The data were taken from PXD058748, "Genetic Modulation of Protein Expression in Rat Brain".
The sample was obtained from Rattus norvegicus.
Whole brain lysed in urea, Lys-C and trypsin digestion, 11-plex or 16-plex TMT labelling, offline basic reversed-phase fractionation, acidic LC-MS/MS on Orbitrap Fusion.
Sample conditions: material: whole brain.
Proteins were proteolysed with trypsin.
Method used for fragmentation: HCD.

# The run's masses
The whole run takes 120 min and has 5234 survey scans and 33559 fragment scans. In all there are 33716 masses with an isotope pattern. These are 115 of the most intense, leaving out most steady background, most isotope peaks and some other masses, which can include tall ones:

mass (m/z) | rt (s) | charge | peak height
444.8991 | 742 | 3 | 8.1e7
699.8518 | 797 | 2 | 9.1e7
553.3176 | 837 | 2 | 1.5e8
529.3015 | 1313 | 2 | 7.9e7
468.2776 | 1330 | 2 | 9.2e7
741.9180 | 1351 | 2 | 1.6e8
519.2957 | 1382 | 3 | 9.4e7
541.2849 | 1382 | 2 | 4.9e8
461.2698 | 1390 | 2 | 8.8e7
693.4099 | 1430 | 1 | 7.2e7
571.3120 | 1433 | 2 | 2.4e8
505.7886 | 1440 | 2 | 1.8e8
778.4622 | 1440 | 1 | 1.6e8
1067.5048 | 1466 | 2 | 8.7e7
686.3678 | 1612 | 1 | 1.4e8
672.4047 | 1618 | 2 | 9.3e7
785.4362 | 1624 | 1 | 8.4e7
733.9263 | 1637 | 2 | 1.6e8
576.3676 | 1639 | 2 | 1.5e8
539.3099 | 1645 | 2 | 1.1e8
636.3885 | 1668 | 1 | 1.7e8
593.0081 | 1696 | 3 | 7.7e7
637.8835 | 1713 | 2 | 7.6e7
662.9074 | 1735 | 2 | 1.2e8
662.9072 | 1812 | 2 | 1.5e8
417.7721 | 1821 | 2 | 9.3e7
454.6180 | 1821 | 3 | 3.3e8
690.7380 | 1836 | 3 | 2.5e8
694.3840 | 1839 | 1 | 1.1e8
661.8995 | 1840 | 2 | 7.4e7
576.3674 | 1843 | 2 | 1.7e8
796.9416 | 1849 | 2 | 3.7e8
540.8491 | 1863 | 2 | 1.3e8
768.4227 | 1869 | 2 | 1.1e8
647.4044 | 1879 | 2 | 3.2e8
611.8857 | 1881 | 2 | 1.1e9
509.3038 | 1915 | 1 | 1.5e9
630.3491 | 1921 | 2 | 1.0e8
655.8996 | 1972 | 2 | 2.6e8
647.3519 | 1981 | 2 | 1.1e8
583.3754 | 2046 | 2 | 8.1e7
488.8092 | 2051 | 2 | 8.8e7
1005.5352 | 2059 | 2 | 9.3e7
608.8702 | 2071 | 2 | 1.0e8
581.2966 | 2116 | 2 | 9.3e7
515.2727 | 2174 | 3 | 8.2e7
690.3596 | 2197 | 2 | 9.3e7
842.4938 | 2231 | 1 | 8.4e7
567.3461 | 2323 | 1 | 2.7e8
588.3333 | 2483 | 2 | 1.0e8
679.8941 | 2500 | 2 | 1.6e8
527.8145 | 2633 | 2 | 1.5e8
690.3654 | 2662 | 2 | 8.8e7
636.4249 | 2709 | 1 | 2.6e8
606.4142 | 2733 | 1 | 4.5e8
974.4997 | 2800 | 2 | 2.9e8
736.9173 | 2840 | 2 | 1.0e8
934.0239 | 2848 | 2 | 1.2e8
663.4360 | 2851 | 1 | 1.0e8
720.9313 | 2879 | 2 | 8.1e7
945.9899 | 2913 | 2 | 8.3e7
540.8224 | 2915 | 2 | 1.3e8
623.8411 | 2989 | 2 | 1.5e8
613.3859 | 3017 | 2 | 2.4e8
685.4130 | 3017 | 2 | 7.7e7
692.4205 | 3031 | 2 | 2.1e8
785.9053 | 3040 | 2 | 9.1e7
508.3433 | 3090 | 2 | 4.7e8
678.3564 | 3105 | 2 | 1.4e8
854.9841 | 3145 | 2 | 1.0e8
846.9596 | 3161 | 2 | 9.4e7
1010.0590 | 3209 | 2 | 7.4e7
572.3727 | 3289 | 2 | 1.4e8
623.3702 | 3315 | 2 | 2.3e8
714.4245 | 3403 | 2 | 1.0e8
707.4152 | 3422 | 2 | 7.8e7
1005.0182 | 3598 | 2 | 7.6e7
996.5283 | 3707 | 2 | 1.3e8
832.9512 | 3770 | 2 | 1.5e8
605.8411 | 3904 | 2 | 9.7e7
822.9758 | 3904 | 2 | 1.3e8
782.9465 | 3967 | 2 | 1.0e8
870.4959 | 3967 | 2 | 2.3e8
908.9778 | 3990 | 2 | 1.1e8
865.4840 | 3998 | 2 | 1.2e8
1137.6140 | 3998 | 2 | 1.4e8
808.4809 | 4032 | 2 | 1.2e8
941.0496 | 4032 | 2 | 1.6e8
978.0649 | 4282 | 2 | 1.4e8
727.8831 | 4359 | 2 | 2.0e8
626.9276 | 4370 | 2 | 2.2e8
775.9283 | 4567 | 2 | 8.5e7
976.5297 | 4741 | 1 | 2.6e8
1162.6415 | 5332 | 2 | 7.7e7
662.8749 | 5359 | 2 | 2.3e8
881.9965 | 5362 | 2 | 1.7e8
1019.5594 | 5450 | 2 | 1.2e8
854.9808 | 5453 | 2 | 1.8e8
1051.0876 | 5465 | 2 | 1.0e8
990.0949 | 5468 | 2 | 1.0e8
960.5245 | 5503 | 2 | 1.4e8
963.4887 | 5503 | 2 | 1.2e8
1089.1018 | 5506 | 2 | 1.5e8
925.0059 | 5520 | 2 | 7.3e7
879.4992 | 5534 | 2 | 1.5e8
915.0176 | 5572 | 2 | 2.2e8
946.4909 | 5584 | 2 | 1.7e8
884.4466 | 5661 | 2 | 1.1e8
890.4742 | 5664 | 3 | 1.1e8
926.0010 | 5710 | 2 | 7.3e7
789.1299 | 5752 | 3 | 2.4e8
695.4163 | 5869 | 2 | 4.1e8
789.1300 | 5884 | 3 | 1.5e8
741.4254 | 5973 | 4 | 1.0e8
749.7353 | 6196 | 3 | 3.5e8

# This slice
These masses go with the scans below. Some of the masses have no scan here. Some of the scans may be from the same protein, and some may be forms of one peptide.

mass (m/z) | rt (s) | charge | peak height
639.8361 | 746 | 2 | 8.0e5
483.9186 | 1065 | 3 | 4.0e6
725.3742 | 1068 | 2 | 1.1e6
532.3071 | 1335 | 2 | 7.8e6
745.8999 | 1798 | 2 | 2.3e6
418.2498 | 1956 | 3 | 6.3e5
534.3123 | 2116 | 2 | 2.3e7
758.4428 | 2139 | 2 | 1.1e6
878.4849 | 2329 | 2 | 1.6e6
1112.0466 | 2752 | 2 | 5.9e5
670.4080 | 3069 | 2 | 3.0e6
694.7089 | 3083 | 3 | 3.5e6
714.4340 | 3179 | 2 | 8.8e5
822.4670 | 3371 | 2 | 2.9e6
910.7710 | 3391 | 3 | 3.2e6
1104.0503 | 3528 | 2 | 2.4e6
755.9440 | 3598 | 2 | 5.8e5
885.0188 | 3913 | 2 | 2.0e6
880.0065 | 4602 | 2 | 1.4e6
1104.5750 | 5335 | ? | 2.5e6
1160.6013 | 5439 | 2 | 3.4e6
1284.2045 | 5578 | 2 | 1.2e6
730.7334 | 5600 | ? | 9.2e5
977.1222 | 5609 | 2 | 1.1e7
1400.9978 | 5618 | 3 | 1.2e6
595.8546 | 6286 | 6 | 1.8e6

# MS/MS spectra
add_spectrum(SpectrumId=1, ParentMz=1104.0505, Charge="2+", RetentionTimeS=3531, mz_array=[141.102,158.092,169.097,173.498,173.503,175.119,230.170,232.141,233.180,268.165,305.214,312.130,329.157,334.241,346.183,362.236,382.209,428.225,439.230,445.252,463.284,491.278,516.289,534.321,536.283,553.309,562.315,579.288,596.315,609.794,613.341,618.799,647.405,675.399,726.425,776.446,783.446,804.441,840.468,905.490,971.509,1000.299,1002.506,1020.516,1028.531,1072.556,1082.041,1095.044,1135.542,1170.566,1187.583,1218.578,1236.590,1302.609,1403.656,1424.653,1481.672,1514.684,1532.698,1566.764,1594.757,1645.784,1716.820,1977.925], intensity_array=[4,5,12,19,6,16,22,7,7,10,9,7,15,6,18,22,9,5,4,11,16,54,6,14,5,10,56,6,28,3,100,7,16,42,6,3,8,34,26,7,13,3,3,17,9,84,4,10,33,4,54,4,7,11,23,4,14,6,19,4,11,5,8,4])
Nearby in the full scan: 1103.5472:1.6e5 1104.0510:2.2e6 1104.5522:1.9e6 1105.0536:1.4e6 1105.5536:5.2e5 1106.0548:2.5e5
Ion assignments: internal PA-28 = 141.102, y(1)-17 = 158.092, internal PA = 169.097, y(1) = 175.119, y(2) = 232.141, internal GIP = 268.165, tag ion = 305.214, y(3)-17 = 329.157, a(1) = 334.241, y(3) = 346.183, b(1) = 362.236, internal PAVN = 382.209, y(4)-17 = 428.225, internal PAVNG = 439.230, y(4) = 445.252, a(2) = 463.284, b(2) = 491.278, y(5) = 516.289, a(3) = 534.321, b(3) = 562.315, y(6)-17 = 596.315, y(6) = 613.341, a(4) = 647.405, b(4) = 675.399, y(7) = 726.425, a(5) = 776.446, y(8) = 783.446, b(5) = 804.441, y(9) = 840.468, b(6) = 905.490, y(10) = 971.509, b(7)-18 = 1002.506, b(7) = 1020.516, y(11) = 1072.556, p-18^2 = 1095.044, b(8) = 1135.542, y(12)-17 = 1170.566, y(12) = 1187.583, b(9)-18 = 1218.578, b(9) = 1236.590, y(13) = 1302.609, y(14) = 1403.656, b(11) = 1424.653, b(12) = 1481.672, y(15)-18 = 1514.684, y(15) = 1532.698, a(13) = 1566.764, b(13) = 1594.757, y(16) = 1645.784, y(17) = 1716.820
Rank 1: [+304.2071]-GEAIETDDTMGGIPAVNGR
Probability correct: 99%
Source protein: Phosphatidylinositol 4-phosphate 5-kinase type-1 gamma (Pip5k1c, Q5I6B8)

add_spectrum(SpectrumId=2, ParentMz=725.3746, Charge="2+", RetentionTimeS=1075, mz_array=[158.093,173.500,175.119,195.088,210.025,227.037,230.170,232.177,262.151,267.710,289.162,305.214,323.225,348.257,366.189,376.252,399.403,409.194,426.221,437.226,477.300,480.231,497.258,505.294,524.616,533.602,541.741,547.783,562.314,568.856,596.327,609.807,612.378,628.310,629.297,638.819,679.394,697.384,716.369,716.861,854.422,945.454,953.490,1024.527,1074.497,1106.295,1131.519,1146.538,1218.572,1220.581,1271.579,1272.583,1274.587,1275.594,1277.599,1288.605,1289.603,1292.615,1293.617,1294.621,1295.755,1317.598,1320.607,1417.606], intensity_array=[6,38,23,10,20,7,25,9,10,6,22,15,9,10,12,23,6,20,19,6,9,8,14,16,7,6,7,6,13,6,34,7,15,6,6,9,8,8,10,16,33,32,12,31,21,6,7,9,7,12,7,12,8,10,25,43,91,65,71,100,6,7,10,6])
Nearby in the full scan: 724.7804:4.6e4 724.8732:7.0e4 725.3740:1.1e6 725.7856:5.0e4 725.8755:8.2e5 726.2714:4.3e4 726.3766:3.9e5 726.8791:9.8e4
Ion assignments: y(1)-17 = 158.093, y(1) = 175.119, y(3) = 289.162, tag ion = 305.214, a(1) = 348.257, b(1) = 376.252, y(4)-17 = 409.194, y(4) = 426.221, a(2) = 477.300, y(5)-17 = 480.231, y(5) = 497.258, b(2) = 505.294, b(3) = 562.314, y(6) = 596.327, b(9)^2 = 609.807, p-18^2 = 716.369, p-17^2 = 716.861, b(5) = 854.422, y(9) = 945.454, b(6) = 953.490, b(7) = 1024.527, y(10) = 1074.497
Rank 1: [+304.2071]-AEGYEVAHGGR
Probability correct: 99%
Source protein: Serine/threonine-protein phosphatase 5 (Ppp5c, P53042)

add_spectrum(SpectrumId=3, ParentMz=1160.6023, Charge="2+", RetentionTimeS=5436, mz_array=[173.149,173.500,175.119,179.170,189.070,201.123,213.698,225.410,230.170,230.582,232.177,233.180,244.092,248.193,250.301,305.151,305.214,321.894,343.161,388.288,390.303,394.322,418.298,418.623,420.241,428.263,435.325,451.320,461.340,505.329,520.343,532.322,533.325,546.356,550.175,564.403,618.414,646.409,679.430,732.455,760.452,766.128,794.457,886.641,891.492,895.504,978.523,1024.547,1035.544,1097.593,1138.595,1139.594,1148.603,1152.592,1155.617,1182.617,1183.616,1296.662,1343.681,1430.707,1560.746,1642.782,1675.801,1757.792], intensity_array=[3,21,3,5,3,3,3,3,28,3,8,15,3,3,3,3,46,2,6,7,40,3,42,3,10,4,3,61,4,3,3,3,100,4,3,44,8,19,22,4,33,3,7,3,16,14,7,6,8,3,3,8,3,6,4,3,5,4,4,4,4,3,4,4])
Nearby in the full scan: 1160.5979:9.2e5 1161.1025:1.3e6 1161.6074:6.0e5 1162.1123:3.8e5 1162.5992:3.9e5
Ion assignments: internal NE = 244.092, tag ion = 305.214, internal DIN = 343.161, a(1) = 390.303, b(1) = 418.298, y(1) = 451.320, a(2) = 505.329, b(2) = 533.325, y(2) = 564.403, a(3) = 618.414, b(3) = 646.409, y(3) = 679.430, a(4) = 732.455, b(4) = 760.452, y(4) = 794.457, b(5) = 891.492, y(5) = 895.504, b(6) = 978.523, y(6) = 1024.547, b(7) = 1035.544, y(7) = 1138.595, b(8) = 1182.617, b(9) = 1296.662, y(11) = 1560.746
Rank 1: [+304.2071]-IDINMSGFNETDDLK[+304.2071]
Probability correct: 99%
Source protein: Plastin-3 (Pls3, Q63598)

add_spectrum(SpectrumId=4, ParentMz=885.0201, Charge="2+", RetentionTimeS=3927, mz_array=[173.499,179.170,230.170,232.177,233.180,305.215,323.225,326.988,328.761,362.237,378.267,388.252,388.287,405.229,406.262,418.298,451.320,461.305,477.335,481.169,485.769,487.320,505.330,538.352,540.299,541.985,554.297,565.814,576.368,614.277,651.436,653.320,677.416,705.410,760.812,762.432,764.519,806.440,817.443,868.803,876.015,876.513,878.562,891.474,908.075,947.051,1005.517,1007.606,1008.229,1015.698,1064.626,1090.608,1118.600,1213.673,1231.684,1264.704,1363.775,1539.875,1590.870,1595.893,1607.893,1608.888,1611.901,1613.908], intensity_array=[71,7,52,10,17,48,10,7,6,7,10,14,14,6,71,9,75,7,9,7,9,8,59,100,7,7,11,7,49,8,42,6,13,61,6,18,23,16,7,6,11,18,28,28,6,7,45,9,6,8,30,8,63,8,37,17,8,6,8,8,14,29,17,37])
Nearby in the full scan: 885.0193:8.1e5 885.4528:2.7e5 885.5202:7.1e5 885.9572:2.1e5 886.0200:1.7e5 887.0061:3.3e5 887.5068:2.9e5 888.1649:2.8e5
Ion assignments: tag ion = 305.215, a(1) = 378.267, b(1) = 406.262, y(1) = 451.320, a(2) = 477.335, b(2)-18 = 487.320, b(2) = 505.330, y(2) = 538.352, b(3) = 576.368, y(3) = 651.436, a(4) = 677.416, b(4) = 705.410, b(5) = 762.432, y(4) = 764.519, p-18^2 = 876.015, p-17^2 = 876.513, y(5) = 878.562, b(6) = 891.474, b(7) = 1005.517, y(6) = 1007.606, y(7) = 1064.626, a(8) = 1090.608, b(8) = 1118.600, b(9)-18 = 1213.673, b(9) = 1231.684, y(9) = 1264.704, y(10) = 1363.775
Rank 1: [+304.2071]-TVAEGENLLSK[+304.2071]
Probability correct: 99%
Source protein: Dystonin (Dst, A0A8I5ZQD4)

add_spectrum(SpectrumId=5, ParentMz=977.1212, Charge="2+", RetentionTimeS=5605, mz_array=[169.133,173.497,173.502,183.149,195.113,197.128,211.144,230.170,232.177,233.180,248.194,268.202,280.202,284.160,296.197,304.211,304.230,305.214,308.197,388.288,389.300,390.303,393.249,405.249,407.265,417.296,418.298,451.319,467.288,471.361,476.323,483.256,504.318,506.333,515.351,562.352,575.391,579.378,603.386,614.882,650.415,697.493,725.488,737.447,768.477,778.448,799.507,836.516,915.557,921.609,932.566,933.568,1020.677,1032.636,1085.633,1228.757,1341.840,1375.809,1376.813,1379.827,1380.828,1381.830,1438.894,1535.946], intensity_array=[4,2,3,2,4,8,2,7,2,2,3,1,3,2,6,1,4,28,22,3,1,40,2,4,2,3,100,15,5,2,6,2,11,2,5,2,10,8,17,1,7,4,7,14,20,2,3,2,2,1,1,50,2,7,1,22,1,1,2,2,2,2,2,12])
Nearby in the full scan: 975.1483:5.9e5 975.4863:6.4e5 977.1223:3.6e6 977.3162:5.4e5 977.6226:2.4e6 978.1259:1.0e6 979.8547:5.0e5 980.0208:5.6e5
Ion assignments: internal PV-28 = 169.133, internal PI-28 = 183.149, internal PP = 195.113, internal PV = 197.128, internal PI = 211.144, internal PVS = 284.160, internal PVV = 296.197, tag ion = 305.214, internal PPI = 308.197, a(1) = 390.303, internal PVVP = 393.249, internal PPIP = 405.249, internal PIPV = 407.265, b(1) = 418.298, y(1) = 451.319, y(6)^2 = 467.288, internal PVSAQ = 483.256, internal PPIPV = 504.318, internal PIPVV = 506.333, b(2) = 515.351, y(2)-17 = 562.352, y(2) = 579.378, internal PPIPVV = 603.386, y(9)^2 = 614.882, y(3) = 650.415, a(4) = 697.493, b(4) = 725.488, y(4) = 737.447, y(12)^2 = 768.477, y(5) = 836.516, y(6)-18 = 915.557, b(6) = 921.609, y(6) = 933.568, b(7) = 1020.677, y(7) = 1032.636, y(9) = 1228.757, y(10) = 1341.840, y(11) = 1438.894, y(12) = 1535.946
Rank 1: [+304.2071]-LPPIPVVPVSAQK[+304.2071]
Probability correct: 99%
Source protein: Mitochondrial import receptor subunit TOM34 (Tomm34, Q3KRD5)

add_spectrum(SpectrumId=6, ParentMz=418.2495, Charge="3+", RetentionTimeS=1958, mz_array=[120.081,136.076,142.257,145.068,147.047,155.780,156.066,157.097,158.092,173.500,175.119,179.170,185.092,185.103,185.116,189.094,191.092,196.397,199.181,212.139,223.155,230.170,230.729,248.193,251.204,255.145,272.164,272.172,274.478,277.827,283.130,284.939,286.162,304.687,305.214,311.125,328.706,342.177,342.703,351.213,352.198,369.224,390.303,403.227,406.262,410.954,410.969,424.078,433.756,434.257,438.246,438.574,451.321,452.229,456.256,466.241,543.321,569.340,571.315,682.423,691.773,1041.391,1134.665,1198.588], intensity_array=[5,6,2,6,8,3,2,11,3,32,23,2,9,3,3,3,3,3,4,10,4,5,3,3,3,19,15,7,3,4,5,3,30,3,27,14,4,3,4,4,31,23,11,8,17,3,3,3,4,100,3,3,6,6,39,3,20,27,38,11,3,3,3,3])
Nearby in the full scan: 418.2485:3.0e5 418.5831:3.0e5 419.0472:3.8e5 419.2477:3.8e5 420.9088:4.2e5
Ion assignments: internal SP-28 = 157.097, y(1)-17 = 158.092, y(1) = 175.119, internal SP = 185.092, y(3)^2 = 185.116, y(2)-17 = 255.145, y(2) = 272.172, b(2)^2 = 286.162, tag ion = 305.214, b(3)^2 = 342.703, y(3)-18 = 351.213, y(3)-17 = 352.198, y(3) = 369.224, a(1) = 406.262, b(5)-18^2 = 433.756, b(1) = 434.257, y(4)-18 = 438.246, y(4) = 456.256, a(2) = 543.321, y(5) = 569.340, b(2) = 571.315, y(6) = 682.423
Rank 1: [+304.2071]-EHLLSPPR
Probability correct: 99%
Source protein: Shisa family member 7 (Shisa7, D3ZPJ0)

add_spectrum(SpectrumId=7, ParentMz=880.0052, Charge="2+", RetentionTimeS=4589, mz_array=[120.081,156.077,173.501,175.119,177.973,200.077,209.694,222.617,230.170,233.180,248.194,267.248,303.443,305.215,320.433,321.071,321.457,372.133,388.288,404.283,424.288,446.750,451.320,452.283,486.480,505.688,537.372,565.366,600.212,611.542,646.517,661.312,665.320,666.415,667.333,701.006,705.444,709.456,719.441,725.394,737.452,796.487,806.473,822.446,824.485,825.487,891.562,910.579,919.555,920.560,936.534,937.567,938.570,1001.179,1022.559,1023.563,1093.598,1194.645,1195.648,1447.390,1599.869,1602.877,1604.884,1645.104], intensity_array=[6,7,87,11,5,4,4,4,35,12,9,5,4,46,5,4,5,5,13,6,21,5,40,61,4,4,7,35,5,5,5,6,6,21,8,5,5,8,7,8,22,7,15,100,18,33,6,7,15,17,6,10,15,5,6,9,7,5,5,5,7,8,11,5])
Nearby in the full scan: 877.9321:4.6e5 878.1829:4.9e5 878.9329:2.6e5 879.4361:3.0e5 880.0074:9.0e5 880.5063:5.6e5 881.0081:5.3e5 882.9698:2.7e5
Ion assignments: Imm-F = 120.081, tag ion = 305.215, internal PC[+57.0215]N = 372.133, a(1) = 424.288, y(1) = 451.320, b(1) = 452.283, a(2) = 537.372, b(2) = 565.366, b(3) = 666.415, a(4) = 709.456, b(4)-18 = 719.441, y(3) = 725.394, b(4) = 737.452, a(5) = 796.487, b(5)-18 = 806.473, y(4) = 822.446, b(5) = 824.485, b(6)-18 = 919.555, b(6)-18+i = 920.560, b(6) = 937.567, y(6) = 1022.559, y(7) = 1093.598, b(8) = 1194.645, b(8)+i = 1195.648
Rank 1: [+304.2071]-FITASLPC[+57.0215]NK[+304.2071]
Probability correct: 99%
Source protein: Receptor-type tyrosine-protein phosphatase S (Ptprs, Q64605)

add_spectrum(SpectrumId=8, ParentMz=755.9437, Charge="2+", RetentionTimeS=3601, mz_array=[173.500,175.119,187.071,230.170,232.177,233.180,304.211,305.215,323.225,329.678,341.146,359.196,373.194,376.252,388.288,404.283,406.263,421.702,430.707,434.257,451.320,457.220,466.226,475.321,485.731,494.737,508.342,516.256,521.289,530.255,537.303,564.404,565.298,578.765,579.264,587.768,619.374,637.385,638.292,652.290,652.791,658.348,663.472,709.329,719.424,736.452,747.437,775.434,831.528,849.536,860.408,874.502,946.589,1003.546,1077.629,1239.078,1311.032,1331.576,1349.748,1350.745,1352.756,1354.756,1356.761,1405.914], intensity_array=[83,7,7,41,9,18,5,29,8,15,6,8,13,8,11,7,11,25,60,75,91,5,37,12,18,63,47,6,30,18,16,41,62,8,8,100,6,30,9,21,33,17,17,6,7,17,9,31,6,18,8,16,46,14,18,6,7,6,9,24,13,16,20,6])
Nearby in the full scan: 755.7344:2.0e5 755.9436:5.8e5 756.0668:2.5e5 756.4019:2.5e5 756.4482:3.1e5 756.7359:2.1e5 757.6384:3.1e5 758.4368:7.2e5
Ion assignments: tag ion = 305.215, a(1) = 406.263, b(1) = 434.257, y(1) = 451.320, y(2) = 508.342, a(2) = 537.303, b(2) = 565.298, y(3)-18 = 619.374, y(3) = 637.385, y(4)-17 = 719.424, y(4) = 736.452, p-17^2 = 747.437, b(4) = 775.434, y(5)-18 = 831.528, y(5) = 849.536, b(5) = 874.502, y(6) = 946.589, b(6) = 1003.546, y(7) = 1077.629
Rank 1: [+304.2071]-EMPLVEGK[+304.2071]
Probability correct: 99%
Source protein: Regulator of G-protein signaling 3 (Rgs3, P49797)

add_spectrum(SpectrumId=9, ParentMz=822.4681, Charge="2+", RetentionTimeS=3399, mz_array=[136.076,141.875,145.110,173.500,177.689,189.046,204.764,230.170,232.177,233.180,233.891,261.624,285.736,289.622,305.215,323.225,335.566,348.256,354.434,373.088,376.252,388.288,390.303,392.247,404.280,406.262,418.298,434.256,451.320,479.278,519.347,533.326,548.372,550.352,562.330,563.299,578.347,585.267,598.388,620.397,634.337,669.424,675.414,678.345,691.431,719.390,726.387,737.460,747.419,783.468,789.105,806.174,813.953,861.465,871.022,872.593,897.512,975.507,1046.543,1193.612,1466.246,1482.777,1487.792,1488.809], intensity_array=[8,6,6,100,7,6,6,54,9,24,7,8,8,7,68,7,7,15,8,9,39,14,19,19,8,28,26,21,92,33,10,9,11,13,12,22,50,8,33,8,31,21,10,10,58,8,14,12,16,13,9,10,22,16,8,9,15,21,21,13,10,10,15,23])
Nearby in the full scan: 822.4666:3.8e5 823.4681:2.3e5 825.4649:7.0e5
Ion assignments: tag ion = 305.215, a(1) = 406.262, b(1) = 434.256, y(1) = 451.320, b(2) = 563.299, y(2) = 598.388, b(3) = 634.337, y(3) = 669.424, b(4) = 747.419, y(4) = 783.468, p-17^2 = 813.953, b(5) = 861.465, y(5) = 897.512, b(6) = 975.507, b(7) = 1046.543, b(8) = 1193.612
Rank 1: [+304.2071]-EEALNNAFK[+304.2071]
Probability correct: 99%
Source protein: ArfGAP with SH3 domain, ankyrin repeat and PH domain 2 (Asap2, A0A8I6GLF1)

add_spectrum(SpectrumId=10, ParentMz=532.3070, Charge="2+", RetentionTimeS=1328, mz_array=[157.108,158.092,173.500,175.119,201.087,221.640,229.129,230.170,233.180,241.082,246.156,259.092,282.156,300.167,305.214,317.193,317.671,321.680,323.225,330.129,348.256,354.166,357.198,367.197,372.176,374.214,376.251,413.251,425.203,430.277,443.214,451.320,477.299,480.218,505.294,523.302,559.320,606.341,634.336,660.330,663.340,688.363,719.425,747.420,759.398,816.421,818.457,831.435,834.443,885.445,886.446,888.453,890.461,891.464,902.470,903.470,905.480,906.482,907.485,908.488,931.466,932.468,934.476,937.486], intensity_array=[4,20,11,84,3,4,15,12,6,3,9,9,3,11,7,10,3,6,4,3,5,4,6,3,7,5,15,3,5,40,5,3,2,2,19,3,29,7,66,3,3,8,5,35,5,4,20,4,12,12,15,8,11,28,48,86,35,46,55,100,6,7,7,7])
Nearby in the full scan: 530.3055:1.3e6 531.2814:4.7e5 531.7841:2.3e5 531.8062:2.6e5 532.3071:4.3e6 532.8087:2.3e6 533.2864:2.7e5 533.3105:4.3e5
Ion assignments: y(1)-18 = 157.108, y(1)-17 = 158.092, y(1) = 175.119, y(2)-17 = 229.129, y(2) = 246.156, y(3)-17 = 300.167, tag ion = 305.214, y(3) = 317.193, a(1) = 348.256, internal EEL-18 = 354.166, internal EEL = 372.176, b(1) = 376.251, y(4)-17 = 413.251, y(4) = 430.277, internal EELA = 443.214, a(2) = 477.299, b(2) = 505.294, p-18^2 = 523.302, y(5) = 559.320, a(3) = 606.341, b(3) = 634.336, y(6) = 688.363, a(4) = 719.425, b(4) = 747.420, b(5) = 818.457
Rank 1: [+304.2071]-AEELAAR
Probability correct: 99%
Source protein: UBX domain-containing protein 1 (Ubxn1, Q499N6)

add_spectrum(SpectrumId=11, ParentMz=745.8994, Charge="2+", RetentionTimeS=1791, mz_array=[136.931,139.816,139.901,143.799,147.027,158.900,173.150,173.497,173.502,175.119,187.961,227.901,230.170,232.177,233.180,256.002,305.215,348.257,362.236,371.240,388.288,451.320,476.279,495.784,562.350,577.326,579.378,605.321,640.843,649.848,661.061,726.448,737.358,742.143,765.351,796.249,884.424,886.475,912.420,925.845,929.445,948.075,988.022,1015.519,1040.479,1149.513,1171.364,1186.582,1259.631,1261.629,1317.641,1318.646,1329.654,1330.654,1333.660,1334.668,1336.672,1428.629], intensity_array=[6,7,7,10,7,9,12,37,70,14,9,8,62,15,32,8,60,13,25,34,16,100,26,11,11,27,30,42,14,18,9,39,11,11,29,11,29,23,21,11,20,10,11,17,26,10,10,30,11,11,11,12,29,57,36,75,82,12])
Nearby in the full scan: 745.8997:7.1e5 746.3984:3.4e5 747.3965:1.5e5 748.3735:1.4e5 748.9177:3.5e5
Ion assignments: tag ion = 305.215, b(1) = 362.236, y(1) = 451.320, b(2) = 476.279, y(2)-17 = 562.350, a(3) = 577.326, y(2) = 579.378, b(3) = 605.321, y(3) = 726.448, a(4) = 737.358, b(4) = 765.351, a(5) = 884.424, y(4) = 886.475, b(5) = 912.420, y(5) = 1015.519, b(6) = 1040.479
Rank 1: [+304.2071]-GNEC[+57.0215]FQK[+304.2071]
Probability correct: 99%
Source protein: Stress-induced-phosphoprotein 1 (Stip1, O35814)

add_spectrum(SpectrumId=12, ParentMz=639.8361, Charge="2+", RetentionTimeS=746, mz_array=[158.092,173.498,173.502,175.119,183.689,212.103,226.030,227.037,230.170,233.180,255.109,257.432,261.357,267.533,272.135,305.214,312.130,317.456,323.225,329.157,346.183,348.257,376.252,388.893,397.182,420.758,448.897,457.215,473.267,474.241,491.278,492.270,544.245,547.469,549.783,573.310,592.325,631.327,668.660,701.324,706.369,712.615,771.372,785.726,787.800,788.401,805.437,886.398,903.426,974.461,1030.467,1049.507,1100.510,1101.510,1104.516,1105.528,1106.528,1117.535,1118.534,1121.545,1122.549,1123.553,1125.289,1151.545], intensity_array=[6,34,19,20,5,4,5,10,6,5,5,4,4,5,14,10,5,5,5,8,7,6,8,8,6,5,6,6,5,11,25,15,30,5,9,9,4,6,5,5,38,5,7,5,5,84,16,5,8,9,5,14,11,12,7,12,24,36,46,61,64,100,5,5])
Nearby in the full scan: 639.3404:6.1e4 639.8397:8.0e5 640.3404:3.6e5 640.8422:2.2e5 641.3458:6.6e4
Ion assignments: y(1)-17 = 158.092, y(1) = 175.119, y(2)-17 = 272.135, tag ion = 305.214, y(3)-17 = 329.157, y(3) = 346.183, a(1) = 348.257, b(1) = 376.252, y(4)-17 = 457.215, b(2)-18 = 473.267, y(4) = 474.241, b(2) = 491.278, y(5) = 573.310, b(3) = 592.325, p-17^2 = 631.327, b(4) = 706.369, y(7)-17 = 771.372, y(7) = 788.401, b(5) = 805.437, y(8)-17 = 886.398, y(8) = 903.426
Rank 1: [+304.2071]-ADTNVQGNR
Probability correct: 90%
Source protein: T-box brain transcription factor 1 (Tbr1, D4A6N8)

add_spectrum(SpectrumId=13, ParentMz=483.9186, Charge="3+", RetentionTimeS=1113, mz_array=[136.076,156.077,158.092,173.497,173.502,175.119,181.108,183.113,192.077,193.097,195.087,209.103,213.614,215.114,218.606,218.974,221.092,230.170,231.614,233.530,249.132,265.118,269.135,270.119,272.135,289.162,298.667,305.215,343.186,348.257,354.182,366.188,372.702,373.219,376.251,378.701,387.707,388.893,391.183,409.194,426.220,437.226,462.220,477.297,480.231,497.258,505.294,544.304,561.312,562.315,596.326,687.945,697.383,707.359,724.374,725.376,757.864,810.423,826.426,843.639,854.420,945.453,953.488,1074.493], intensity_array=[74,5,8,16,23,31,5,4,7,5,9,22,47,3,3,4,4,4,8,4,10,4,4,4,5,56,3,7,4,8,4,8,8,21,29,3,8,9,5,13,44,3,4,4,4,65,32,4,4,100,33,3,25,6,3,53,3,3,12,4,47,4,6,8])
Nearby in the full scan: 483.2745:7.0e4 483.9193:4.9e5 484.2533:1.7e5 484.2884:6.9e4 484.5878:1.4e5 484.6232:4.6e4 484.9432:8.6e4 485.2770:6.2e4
Same neutral mass as scan 2, in a different charge state. Shared peaks include scan 2's b(6), y(1), y(3), y(4), y(5), y(6), y(9) and y(10).
Ion assignments: Imm-Y = 136.076, y(1)-17 = 158.092, y(1) = 175.119, internal AH-28 = 181.108, internal GY-28 = 193.097, internal HG = 195.087, internal AH = 209.103, y(4)^2 = 213.614, y(2)-17 = 215.114, internal GY = 221.092, y(5)^2 = 249.132, y(3)-17 = 272.135, y(3) = 289.162, y(6)^2 = 298.667, tag ion = 305.215, a(1) = 348.257, y(7)-18^2 = 354.182, b(1) = 376.251, y(4)-17 = 409.194, y(4) = 426.220, a(2) = 477.297, y(5)-17 = 480.231, y(5) = 497.258, b(2) = 505.294, b(3)-18 = 544.304, b(3) = 562.315, y(6) = 596.326, a(4) = 697.383, b(4) = 725.376, a(5) = 826.426, b(5) = 854.420, y(9) = 945.453, b(6) = 953.488, y(10) = 1074.493
Rank 1: [+304.2071]-AEGYEVAHGGR
Probability correct: 99%
Source protein: Serine/threonine-protein phosphatase 5 (Ppp5c, P53042)

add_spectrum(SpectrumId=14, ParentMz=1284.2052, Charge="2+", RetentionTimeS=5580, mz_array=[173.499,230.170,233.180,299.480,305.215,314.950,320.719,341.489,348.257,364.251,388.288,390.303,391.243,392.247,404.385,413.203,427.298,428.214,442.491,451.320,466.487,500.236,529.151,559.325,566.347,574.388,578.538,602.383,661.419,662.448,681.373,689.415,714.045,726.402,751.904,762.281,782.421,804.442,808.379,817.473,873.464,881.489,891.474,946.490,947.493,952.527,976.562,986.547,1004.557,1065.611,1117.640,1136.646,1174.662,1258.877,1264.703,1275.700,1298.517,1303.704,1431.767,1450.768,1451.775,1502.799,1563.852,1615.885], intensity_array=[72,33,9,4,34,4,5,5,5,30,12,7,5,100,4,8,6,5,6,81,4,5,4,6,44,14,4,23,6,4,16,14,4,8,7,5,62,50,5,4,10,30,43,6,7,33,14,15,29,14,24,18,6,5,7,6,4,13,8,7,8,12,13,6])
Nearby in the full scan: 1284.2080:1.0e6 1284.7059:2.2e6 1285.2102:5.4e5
Ion assignments: tag ion = 305.215, a(1) = 364.251, b(1) = 392.247, internal PLSD = 413.203, internal LGEQ = 428.214, y(1) = 451.320, internal PLSDS = 500.236, y(2) = 566.347, a(3) = 574.388, b(3) = 602.383, a(4) = 661.419, y(3) = 681.373, b(4) = 689.415, y(4) = 782.421, b(5) = 804.442, b(6)-18 = 873.464, y(5) = 881.489, b(6) = 891.474, y(6) = 952.527, a(7) = 976.562, b(7)-18 = 986.547, b(7) = 1004.557, y(7) = 1065.611, b(8) = 1117.640, y(8) = 1136.646, b(9) = 1174.662, y(9) = 1264.703, p-17^2 = 1275.700, b(10) = 1303.704, b(11) = 1431.767, y(11) = 1450.768, y(11)+i = 1451.775, b(12) = 1502.799, y(12) = 1563.852, b(13) = 1615.885
Rank 1: [+304.2071]-SPLSDSILGEQALAVTDDK[+304.2071]
Probability correct: 99%
Source protein: Transmembrane protein 132A (Tmem132a, Q80WF4)

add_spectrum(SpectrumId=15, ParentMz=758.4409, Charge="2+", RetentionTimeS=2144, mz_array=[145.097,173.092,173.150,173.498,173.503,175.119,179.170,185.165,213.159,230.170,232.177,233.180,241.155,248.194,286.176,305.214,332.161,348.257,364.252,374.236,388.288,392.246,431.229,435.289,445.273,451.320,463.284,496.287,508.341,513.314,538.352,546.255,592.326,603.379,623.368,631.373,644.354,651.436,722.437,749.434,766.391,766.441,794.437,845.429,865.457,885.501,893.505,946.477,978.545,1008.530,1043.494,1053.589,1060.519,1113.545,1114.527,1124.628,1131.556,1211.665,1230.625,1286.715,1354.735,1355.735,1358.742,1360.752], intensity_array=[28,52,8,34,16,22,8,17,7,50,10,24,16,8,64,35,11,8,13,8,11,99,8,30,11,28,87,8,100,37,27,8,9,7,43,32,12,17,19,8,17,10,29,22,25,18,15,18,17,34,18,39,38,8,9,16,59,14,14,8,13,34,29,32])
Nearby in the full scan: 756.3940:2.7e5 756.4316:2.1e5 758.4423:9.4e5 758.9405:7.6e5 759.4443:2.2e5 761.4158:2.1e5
Ion assignments: tag ion = 305.214, internal PAY = 332.161, a(1) = 364.252, b(1) = 392.246, internal PAYV = 431.229, a(2) = 435.289, b(2)-18 = 445.273, y(1) = 451.320, b(2) = 463.284, y(2) = 508.341, internal PAYVD = 546.255, a(4) = 603.379, y(3) = 623.368, b(4) = 631.373, y(4) = 722.437, p-18^2 = 749.434, a(5) = 766.441, b(5) = 794.437, y(5) = 885.501, b(6) = 893.505, b(7) = 1008.530, y(7) = 1053.589, y(8) = 1124.628
Rank 1: [+304.2071]-SAPAYVDGK[+304.2071]
Probability correct: 90%
Source protein: Protein kinase C-binding protein NELL2 (Nell2, Q62918)
Further peaks fit a co-eluting peptide: [+304.2071]-SAESSVISK[+304.2071]/2 at m/z 758.45, with y(2) = 538.352, b(3) = 592.326, y(3) = 651.436, b(5) = 766.391, b(6) = 865.457, b(7) = 978.545

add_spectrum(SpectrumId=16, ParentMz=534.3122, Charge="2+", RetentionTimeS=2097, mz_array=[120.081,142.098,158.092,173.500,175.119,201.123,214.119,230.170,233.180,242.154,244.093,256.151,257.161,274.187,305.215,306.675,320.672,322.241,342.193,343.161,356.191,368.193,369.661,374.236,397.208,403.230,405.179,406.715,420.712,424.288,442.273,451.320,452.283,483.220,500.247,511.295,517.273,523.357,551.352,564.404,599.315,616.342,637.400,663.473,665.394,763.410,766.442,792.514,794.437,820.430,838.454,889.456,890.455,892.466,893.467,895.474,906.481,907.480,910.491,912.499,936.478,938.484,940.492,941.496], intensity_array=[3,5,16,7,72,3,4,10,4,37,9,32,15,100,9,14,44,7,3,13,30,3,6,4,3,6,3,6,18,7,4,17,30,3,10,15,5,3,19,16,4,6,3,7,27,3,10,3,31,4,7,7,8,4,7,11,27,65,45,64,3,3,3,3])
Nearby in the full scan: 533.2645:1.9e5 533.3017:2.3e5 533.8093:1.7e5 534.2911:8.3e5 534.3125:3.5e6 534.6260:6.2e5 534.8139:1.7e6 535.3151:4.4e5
Ion assignments: none made
Rank 1: not identified

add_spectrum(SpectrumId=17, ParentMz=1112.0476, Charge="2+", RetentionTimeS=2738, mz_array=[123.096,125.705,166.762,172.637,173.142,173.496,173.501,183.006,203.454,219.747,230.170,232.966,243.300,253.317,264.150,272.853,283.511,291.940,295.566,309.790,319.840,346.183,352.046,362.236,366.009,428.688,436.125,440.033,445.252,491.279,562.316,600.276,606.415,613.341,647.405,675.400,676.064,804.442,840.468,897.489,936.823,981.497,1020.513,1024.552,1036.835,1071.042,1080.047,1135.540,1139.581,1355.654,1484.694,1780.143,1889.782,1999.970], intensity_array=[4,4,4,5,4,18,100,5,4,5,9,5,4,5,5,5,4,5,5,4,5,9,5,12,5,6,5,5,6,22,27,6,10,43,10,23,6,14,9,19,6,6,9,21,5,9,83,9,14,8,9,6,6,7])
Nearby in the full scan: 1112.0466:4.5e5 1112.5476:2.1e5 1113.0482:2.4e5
Relative to scan 1, the neutral mass is about 15.99 Da heavier. Shared peaks include scan 1's b(4), b(5), b(7), b(8), y(3), y(4), y(6) and y(9).
Ion assignments: y(3) = 346.183, b(1) = 362.236, y(4) = 445.252, b(2) = 491.279, b(3) = 562.316, y(6) = 613.341, a(4) = 647.405, b(4) = 675.400, b(5) = 804.442, y(9) = 840.468, b(7) = 1020.513, y(11)-64 = 1024.552, p-64^2 = 1080.047, b(8) = 1135.540, y(12)-64 = 1139.581, y(14)-64 = 1355.654, y(15)-64 = 1484.694
Rank 1: [+304.2071]-GEAIETDDTM[+15.9949]GGIPAVNGR
Probability correct: 99%
Source protein: Phosphatidylinositol 4-phosphate 5-kinase type-1 gamma (Pip5k1c, Q5I6B8)

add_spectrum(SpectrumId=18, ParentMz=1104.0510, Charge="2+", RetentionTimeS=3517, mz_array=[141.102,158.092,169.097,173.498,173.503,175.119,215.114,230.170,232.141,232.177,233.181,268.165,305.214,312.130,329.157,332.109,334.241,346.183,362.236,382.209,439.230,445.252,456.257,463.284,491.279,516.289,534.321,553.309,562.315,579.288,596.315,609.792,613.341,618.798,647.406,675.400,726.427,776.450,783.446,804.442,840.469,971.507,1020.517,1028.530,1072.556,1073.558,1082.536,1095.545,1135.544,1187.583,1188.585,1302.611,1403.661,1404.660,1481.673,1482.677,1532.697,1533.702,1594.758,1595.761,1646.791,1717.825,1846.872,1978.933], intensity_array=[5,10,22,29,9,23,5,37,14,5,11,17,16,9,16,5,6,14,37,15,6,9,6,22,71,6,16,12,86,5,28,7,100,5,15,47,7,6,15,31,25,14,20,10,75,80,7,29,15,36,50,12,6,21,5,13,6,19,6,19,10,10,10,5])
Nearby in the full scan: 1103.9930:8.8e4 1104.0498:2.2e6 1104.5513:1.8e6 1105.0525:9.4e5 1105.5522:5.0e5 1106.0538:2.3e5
The same precursor as scan 1 and at about the same time. Recurring here: that scan's y(8), y(9), y(10), y(11), y(12), y(13), y(14) and y(15).
Ion assignments: internal PA-28 = 141.102, y(1)-17 = 158.092, internal PA = 169.097, y(1) = 175.119, y(2)-17 = 215.114, y(2) = 232.141, internal GIP = 268.165, tag ion = 305.214, y(3)-17 = 329.157, internal TDD = 332.109, a(1) = 334.241, y(3) = 346.183, b(1) = 362.236, internal PAVN = 382.209, internal PAVNG = 439.230, y(4) = 445.252, a(2) = 463.284, b(2) = 491.279, y(5) = 516.289, a(3) = 534.321, b(3) = 562.315, y(6)-17 = 596.315, y(6) = 613.341, a(4) = 647.406, b(4) = 675.400, y(7) = 726.427, a(5) = 776.450, y(8) = 783.446, b(5) = 804.442, y(9) = 840.469, y(10) = 971.507, b(7) = 1020.517, y(11) = 1072.556, y(11)+i = 1073.558, p-17^2 = 1095.545, b(8) = 1135.544, y(12) = 1187.583, y(12)+i = 1188.585, y(13) = 1302.611, y(14) = 1403.661, b(12) = 1481.673, y(15) = 1532.697, b(13) = 1594.758
Rank 1: [+304.2071]-GEAIETDDTMGGIPAVNGR
Probability correct: 99%
Source protein: Phosphatidylinositol 4-phosphate 5-kinase type-1 gamma (Pip5k1c, Q5I6B8)

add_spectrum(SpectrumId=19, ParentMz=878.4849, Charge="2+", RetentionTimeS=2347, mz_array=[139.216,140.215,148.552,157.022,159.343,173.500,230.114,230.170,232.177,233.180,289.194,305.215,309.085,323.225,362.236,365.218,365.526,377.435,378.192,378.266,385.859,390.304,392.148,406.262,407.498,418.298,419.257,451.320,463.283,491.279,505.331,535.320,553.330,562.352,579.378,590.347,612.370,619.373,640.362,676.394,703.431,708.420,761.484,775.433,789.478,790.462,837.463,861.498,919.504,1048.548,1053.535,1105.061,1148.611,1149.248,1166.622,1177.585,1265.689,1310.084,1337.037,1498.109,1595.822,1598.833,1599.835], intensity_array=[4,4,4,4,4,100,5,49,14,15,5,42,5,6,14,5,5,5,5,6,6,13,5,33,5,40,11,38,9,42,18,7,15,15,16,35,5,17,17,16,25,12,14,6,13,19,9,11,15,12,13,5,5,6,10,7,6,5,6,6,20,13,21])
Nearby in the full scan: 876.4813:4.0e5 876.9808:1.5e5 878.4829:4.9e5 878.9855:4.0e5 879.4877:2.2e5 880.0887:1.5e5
Ion assignments: tag ion = 305.215, b(1) = 362.236, y(1) = 451.320, a(2) = 463.283, b(2) = 491.279, a(3) = 562.352, y(2) = 579.378, b(3) = 590.347, b(4) = 703.431, y(3) = 708.420, b(5) = 790.462, y(4) = 837.463, b(6) = 919.504, b(7) = 1048.548, y(6) = 1053.535, y(7)-18 = 1148.611, y(7) = 1166.622, b(8) = 1177.585, y(8) = 1265.689
Rank 1: [+304.2071]-GEVLSEEEQK[+304.2071]
Probability correct: 99%
Source protein: Choline/ethanolamine kinase (Chkb, O54783)

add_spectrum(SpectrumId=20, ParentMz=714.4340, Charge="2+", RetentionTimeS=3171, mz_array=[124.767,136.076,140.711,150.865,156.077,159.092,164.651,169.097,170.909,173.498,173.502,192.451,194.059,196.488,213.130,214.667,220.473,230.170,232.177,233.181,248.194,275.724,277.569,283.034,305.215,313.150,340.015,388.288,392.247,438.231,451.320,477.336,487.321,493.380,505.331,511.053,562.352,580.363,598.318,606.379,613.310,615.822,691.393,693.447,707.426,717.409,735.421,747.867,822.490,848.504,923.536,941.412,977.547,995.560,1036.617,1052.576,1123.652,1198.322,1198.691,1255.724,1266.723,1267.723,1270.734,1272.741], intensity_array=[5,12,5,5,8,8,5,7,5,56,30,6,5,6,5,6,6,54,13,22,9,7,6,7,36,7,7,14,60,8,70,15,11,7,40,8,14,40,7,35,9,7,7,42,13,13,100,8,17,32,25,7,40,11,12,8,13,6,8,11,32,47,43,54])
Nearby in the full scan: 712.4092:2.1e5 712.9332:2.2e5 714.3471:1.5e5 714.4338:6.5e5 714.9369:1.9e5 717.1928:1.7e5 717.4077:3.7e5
Ion assignments: tag ion = 305.215, b(1) = 392.247, y(1) = 451.320, a(2) = 477.336, b(2)-18 = 487.321, b(2) = 505.331, y(2)-18 = 562.352, y(2) = 580.363, b(3) = 606.379, y(3) = 693.447, a(4) = 707.426, b(4)-18 = 717.409, b(4) = 735.421, y(4) = 822.490, b(5) = 848.504, y(5) = 923.536, b(6) = 977.547, y(6) = 1036.617
Rank 1: [+304.2071]-SLTEIEK[+304.2071]
Probability correct: 99%
Source protein: Huntingtin interacting protein 1 (Hip1, A0ABK0LGQ7)

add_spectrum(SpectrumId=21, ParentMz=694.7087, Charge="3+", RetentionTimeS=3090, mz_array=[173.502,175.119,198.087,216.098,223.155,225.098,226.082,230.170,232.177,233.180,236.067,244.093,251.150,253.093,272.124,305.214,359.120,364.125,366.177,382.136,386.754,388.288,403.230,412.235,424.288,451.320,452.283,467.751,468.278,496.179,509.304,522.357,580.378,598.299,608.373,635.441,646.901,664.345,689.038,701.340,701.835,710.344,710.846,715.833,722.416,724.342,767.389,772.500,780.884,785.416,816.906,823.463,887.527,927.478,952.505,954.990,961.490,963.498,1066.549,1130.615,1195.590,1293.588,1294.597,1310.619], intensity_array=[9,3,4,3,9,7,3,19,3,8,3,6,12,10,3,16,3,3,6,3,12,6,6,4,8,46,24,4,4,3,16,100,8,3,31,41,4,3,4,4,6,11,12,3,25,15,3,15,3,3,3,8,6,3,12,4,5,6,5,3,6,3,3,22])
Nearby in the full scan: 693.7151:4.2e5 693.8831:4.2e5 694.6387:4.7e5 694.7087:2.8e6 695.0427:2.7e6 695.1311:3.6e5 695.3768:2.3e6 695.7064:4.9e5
Ion assignments: internal NT-18 = 198.087, internal NT = 216.098, internal HL-28 = 223.155, internal DH-28 = 225.098, internal EN-18 = 226.082, internal EN = 244.093, internal HL = 251.150, internal DH = 253.093, tag ion = 305.214, internal NED = 359.120, internal EDH-18 = 364.125, internal DHL = 366.177, internal EDH = 382.136, y(4)^2 = 386.754, a(1) = 424.288, y(1) = 451.320, b(1) = 452.283, internal NEDH = 496.179, b(2) = 509.304, y(2) = 522.357, a(3) = 580.378, b(3) = 608.373, y(3) = 635.441, p-17^3 = 689.038, b(10)-17^2 = 715.833, b(4) = 722.416, b(10)^2 = 724.342, y(4) = 772.500, b(11)^2 = 780.884, b(5) = 823.463, y(5) = 887.527, b(6) = 952.505, b(7) = 1066.549, y(7) = 1130.615, b(8) = 1195.590, b(9)-17 = 1293.588, b(9)-17+i = 1294.597, b(9) = 1310.619
Rank 1: [+304.2071]-FGVNTENEDHLAK[+304.2071]
Probability correct: 99%
Source protein: 3',5'-cyclic-AMP phosphodiesterase 4B (Pde4b, P14646)

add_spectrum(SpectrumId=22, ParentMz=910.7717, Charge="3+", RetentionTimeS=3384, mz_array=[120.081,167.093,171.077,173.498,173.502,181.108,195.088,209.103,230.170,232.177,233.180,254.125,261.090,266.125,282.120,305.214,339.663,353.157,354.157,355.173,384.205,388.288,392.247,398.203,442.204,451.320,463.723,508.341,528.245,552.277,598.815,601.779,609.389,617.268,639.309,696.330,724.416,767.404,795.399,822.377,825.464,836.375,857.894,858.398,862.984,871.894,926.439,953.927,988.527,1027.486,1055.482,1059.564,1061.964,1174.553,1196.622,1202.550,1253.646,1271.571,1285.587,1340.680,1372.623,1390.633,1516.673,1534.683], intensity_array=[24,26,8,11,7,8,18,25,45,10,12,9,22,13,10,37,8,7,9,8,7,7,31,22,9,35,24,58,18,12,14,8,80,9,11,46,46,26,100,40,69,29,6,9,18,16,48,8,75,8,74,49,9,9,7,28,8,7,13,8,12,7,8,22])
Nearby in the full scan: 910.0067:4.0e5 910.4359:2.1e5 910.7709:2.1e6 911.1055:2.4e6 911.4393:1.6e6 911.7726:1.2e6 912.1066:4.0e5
Ion assignments: Imm-F = 120.081, internal GH-28 = 167.093, internal HA-28 = 181.108, internal GH = 195.088, internal HA = 209.103, internal ME = 261.090, internal GHA = 266.125, internal SGH = 282.120, tag ion = 305.214, internal SGHA = 353.157, b(1) = 392.247, y(1) = 451.320, y(2) = 508.341, b(2) = 552.277, y(8)^2 = 598.815, y(3) = 609.389, b(3) = 639.309, b(4) = 696.330, y(4) = 724.416, a(5) = 767.404, b(5) = 795.399, y(5) = 825.464, b(13)^2 = 836.375, b(14)^2 = 871.894, b(6) = 926.439, y(6) = 988.527, a(7) = 1027.486, b(7) = 1055.482, y(7) = 1059.564, a(8) = 1174.553, y(8) = 1196.622, b(8) = 1202.550, y(9) = 1253.646, b(9)-18 = 1271.571, y(10) = 1340.680, b(10)-18 = 1372.623, b(10) = 1390.633, b(12)-18 = 1516.673, b(12) = 1534.683
Rank 1: [+304.2071]-SC[+57.0215]SGVMEFSTSGHAYTDTGK[+304.2071]
Probability correct: 99%
Source protein: a variant or close relative of Non-selective voltage-gated ion channel VDAC3 (Vdac3, Q9R1Z0)

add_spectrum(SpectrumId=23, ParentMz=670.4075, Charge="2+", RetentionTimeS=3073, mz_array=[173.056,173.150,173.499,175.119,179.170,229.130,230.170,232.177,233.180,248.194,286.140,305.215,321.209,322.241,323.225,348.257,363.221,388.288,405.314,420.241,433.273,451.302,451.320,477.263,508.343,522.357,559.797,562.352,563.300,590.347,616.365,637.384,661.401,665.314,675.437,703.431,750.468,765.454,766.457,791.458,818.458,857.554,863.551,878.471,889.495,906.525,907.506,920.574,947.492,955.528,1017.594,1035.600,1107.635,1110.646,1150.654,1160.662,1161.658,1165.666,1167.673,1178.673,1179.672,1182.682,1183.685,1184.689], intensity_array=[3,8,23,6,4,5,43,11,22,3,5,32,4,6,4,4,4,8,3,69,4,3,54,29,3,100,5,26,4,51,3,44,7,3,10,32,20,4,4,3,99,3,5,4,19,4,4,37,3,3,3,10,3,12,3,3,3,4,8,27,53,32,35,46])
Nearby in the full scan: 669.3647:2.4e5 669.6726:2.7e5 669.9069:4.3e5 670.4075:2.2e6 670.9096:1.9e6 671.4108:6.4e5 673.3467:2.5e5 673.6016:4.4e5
Ion assignments: tag ion = 305.215, b(1) = 420.241, y(1) = 451.320, b(2) = 477.263, y(2) = 522.357, a(3) = 562.352, b(3) = 590.347, y(3) = 637.384, p-18^2 = 661.401, a(4) = 675.437, b(4) = 703.431, y(4) = 750.468, b(5) = 818.458, y(5) = 863.551, b(6) = 889.495, y(6) = 920.574
Rank 1: [+304.2071]-DGLLDAK[+304.2071]
Probability correct: 98%
Source protein: Choline/ethanolamine kinase (Chkb, O54783)

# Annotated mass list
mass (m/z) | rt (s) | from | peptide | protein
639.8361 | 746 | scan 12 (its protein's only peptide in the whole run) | [+304.2071]-ADTNVQGNR | Tbr1 (rests on one peptide)
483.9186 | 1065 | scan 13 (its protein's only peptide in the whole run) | [+304.2071]-AEGYEVAHGGR | Ppp5c (rests on one peptide)
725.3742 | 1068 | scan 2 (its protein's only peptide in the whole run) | [+304.2071]-AEGYEVAHGGR | Ppp5c (rests on one peptide)
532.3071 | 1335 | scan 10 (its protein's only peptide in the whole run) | [+304.2071]-AEELAAR | Ubxn1 (rests on one peptide)
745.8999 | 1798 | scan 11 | [+304.2071]-GNEC[+57.0215]FQK[+304.2071] | Stip1
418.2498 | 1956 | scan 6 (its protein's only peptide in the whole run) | [+304.2071]-EHLLSPPR | Shisa7 (rests on one peptide)
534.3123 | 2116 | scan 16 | unknown | -
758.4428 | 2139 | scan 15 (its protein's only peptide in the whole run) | [+304.2071]-SAPAYVDGK[+304.2071] | Nell2 (rests on one peptide)
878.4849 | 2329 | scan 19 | [+304.2071]-GEVLSEEEQK[+304.2071] | Chkb
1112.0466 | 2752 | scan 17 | [+304.2071]-GEAIETDDTM[+15.9949]GGIPAVNGR | Pip5k1c
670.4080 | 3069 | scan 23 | [+304.2071]-DGLLDAK[+304.2071] | Chkb
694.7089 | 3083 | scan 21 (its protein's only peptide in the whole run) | [+304.2071]-FGVNTENEDHLAK[+304.2071] | Pde4b (rests on one peptide)
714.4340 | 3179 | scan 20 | [+304.2071]-SLTEIEK[+304.2071] | Hip1
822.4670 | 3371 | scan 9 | [+304.2071]-EEALNNAFK[+304.2071] | Asap2
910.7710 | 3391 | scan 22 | [+304.2071]-SC[+57.0215]SGVMEFSTSGHAYTDTGK[+304.2071] | a variant or close relative of Vdac3
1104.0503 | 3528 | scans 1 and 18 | [+304.2071]-GEAIETDDTMGGIPAVNGR | Pip5k1c
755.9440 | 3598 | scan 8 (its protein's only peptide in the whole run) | [+304.2071]-EMPLVEGK[+304.2071] | Rgs3 (rests on one peptide)
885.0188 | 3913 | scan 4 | [+304.2071]-TVAEGENLLSK[+304.2071] | Dst
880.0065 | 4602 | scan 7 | [+304.2071]-FITASLPC[+57.0215]NK[+304.2071] | Ptprs
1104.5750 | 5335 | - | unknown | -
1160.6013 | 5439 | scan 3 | [+304.2071]-IDINMSGFNETDDLK[+304.2071] | Pls3
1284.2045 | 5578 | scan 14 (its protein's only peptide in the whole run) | [+304.2071]-SPLSDSILGEQALAVTDDK[+304.2071] | Tmem132a (rests on one peptide)
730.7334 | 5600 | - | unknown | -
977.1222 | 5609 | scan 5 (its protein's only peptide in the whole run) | [+304.2071]-LPPIPVVPVSAQK[+304.2071] | Tomm34 (rests on one peptide)
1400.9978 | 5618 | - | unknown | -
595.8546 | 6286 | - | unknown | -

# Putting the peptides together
- Scans 19 and 23: 2 peptides of Choline/ethanolamine kinase (Chkb, O54783). These scans cover residues 21-27 and 323-332 of its 394 residues.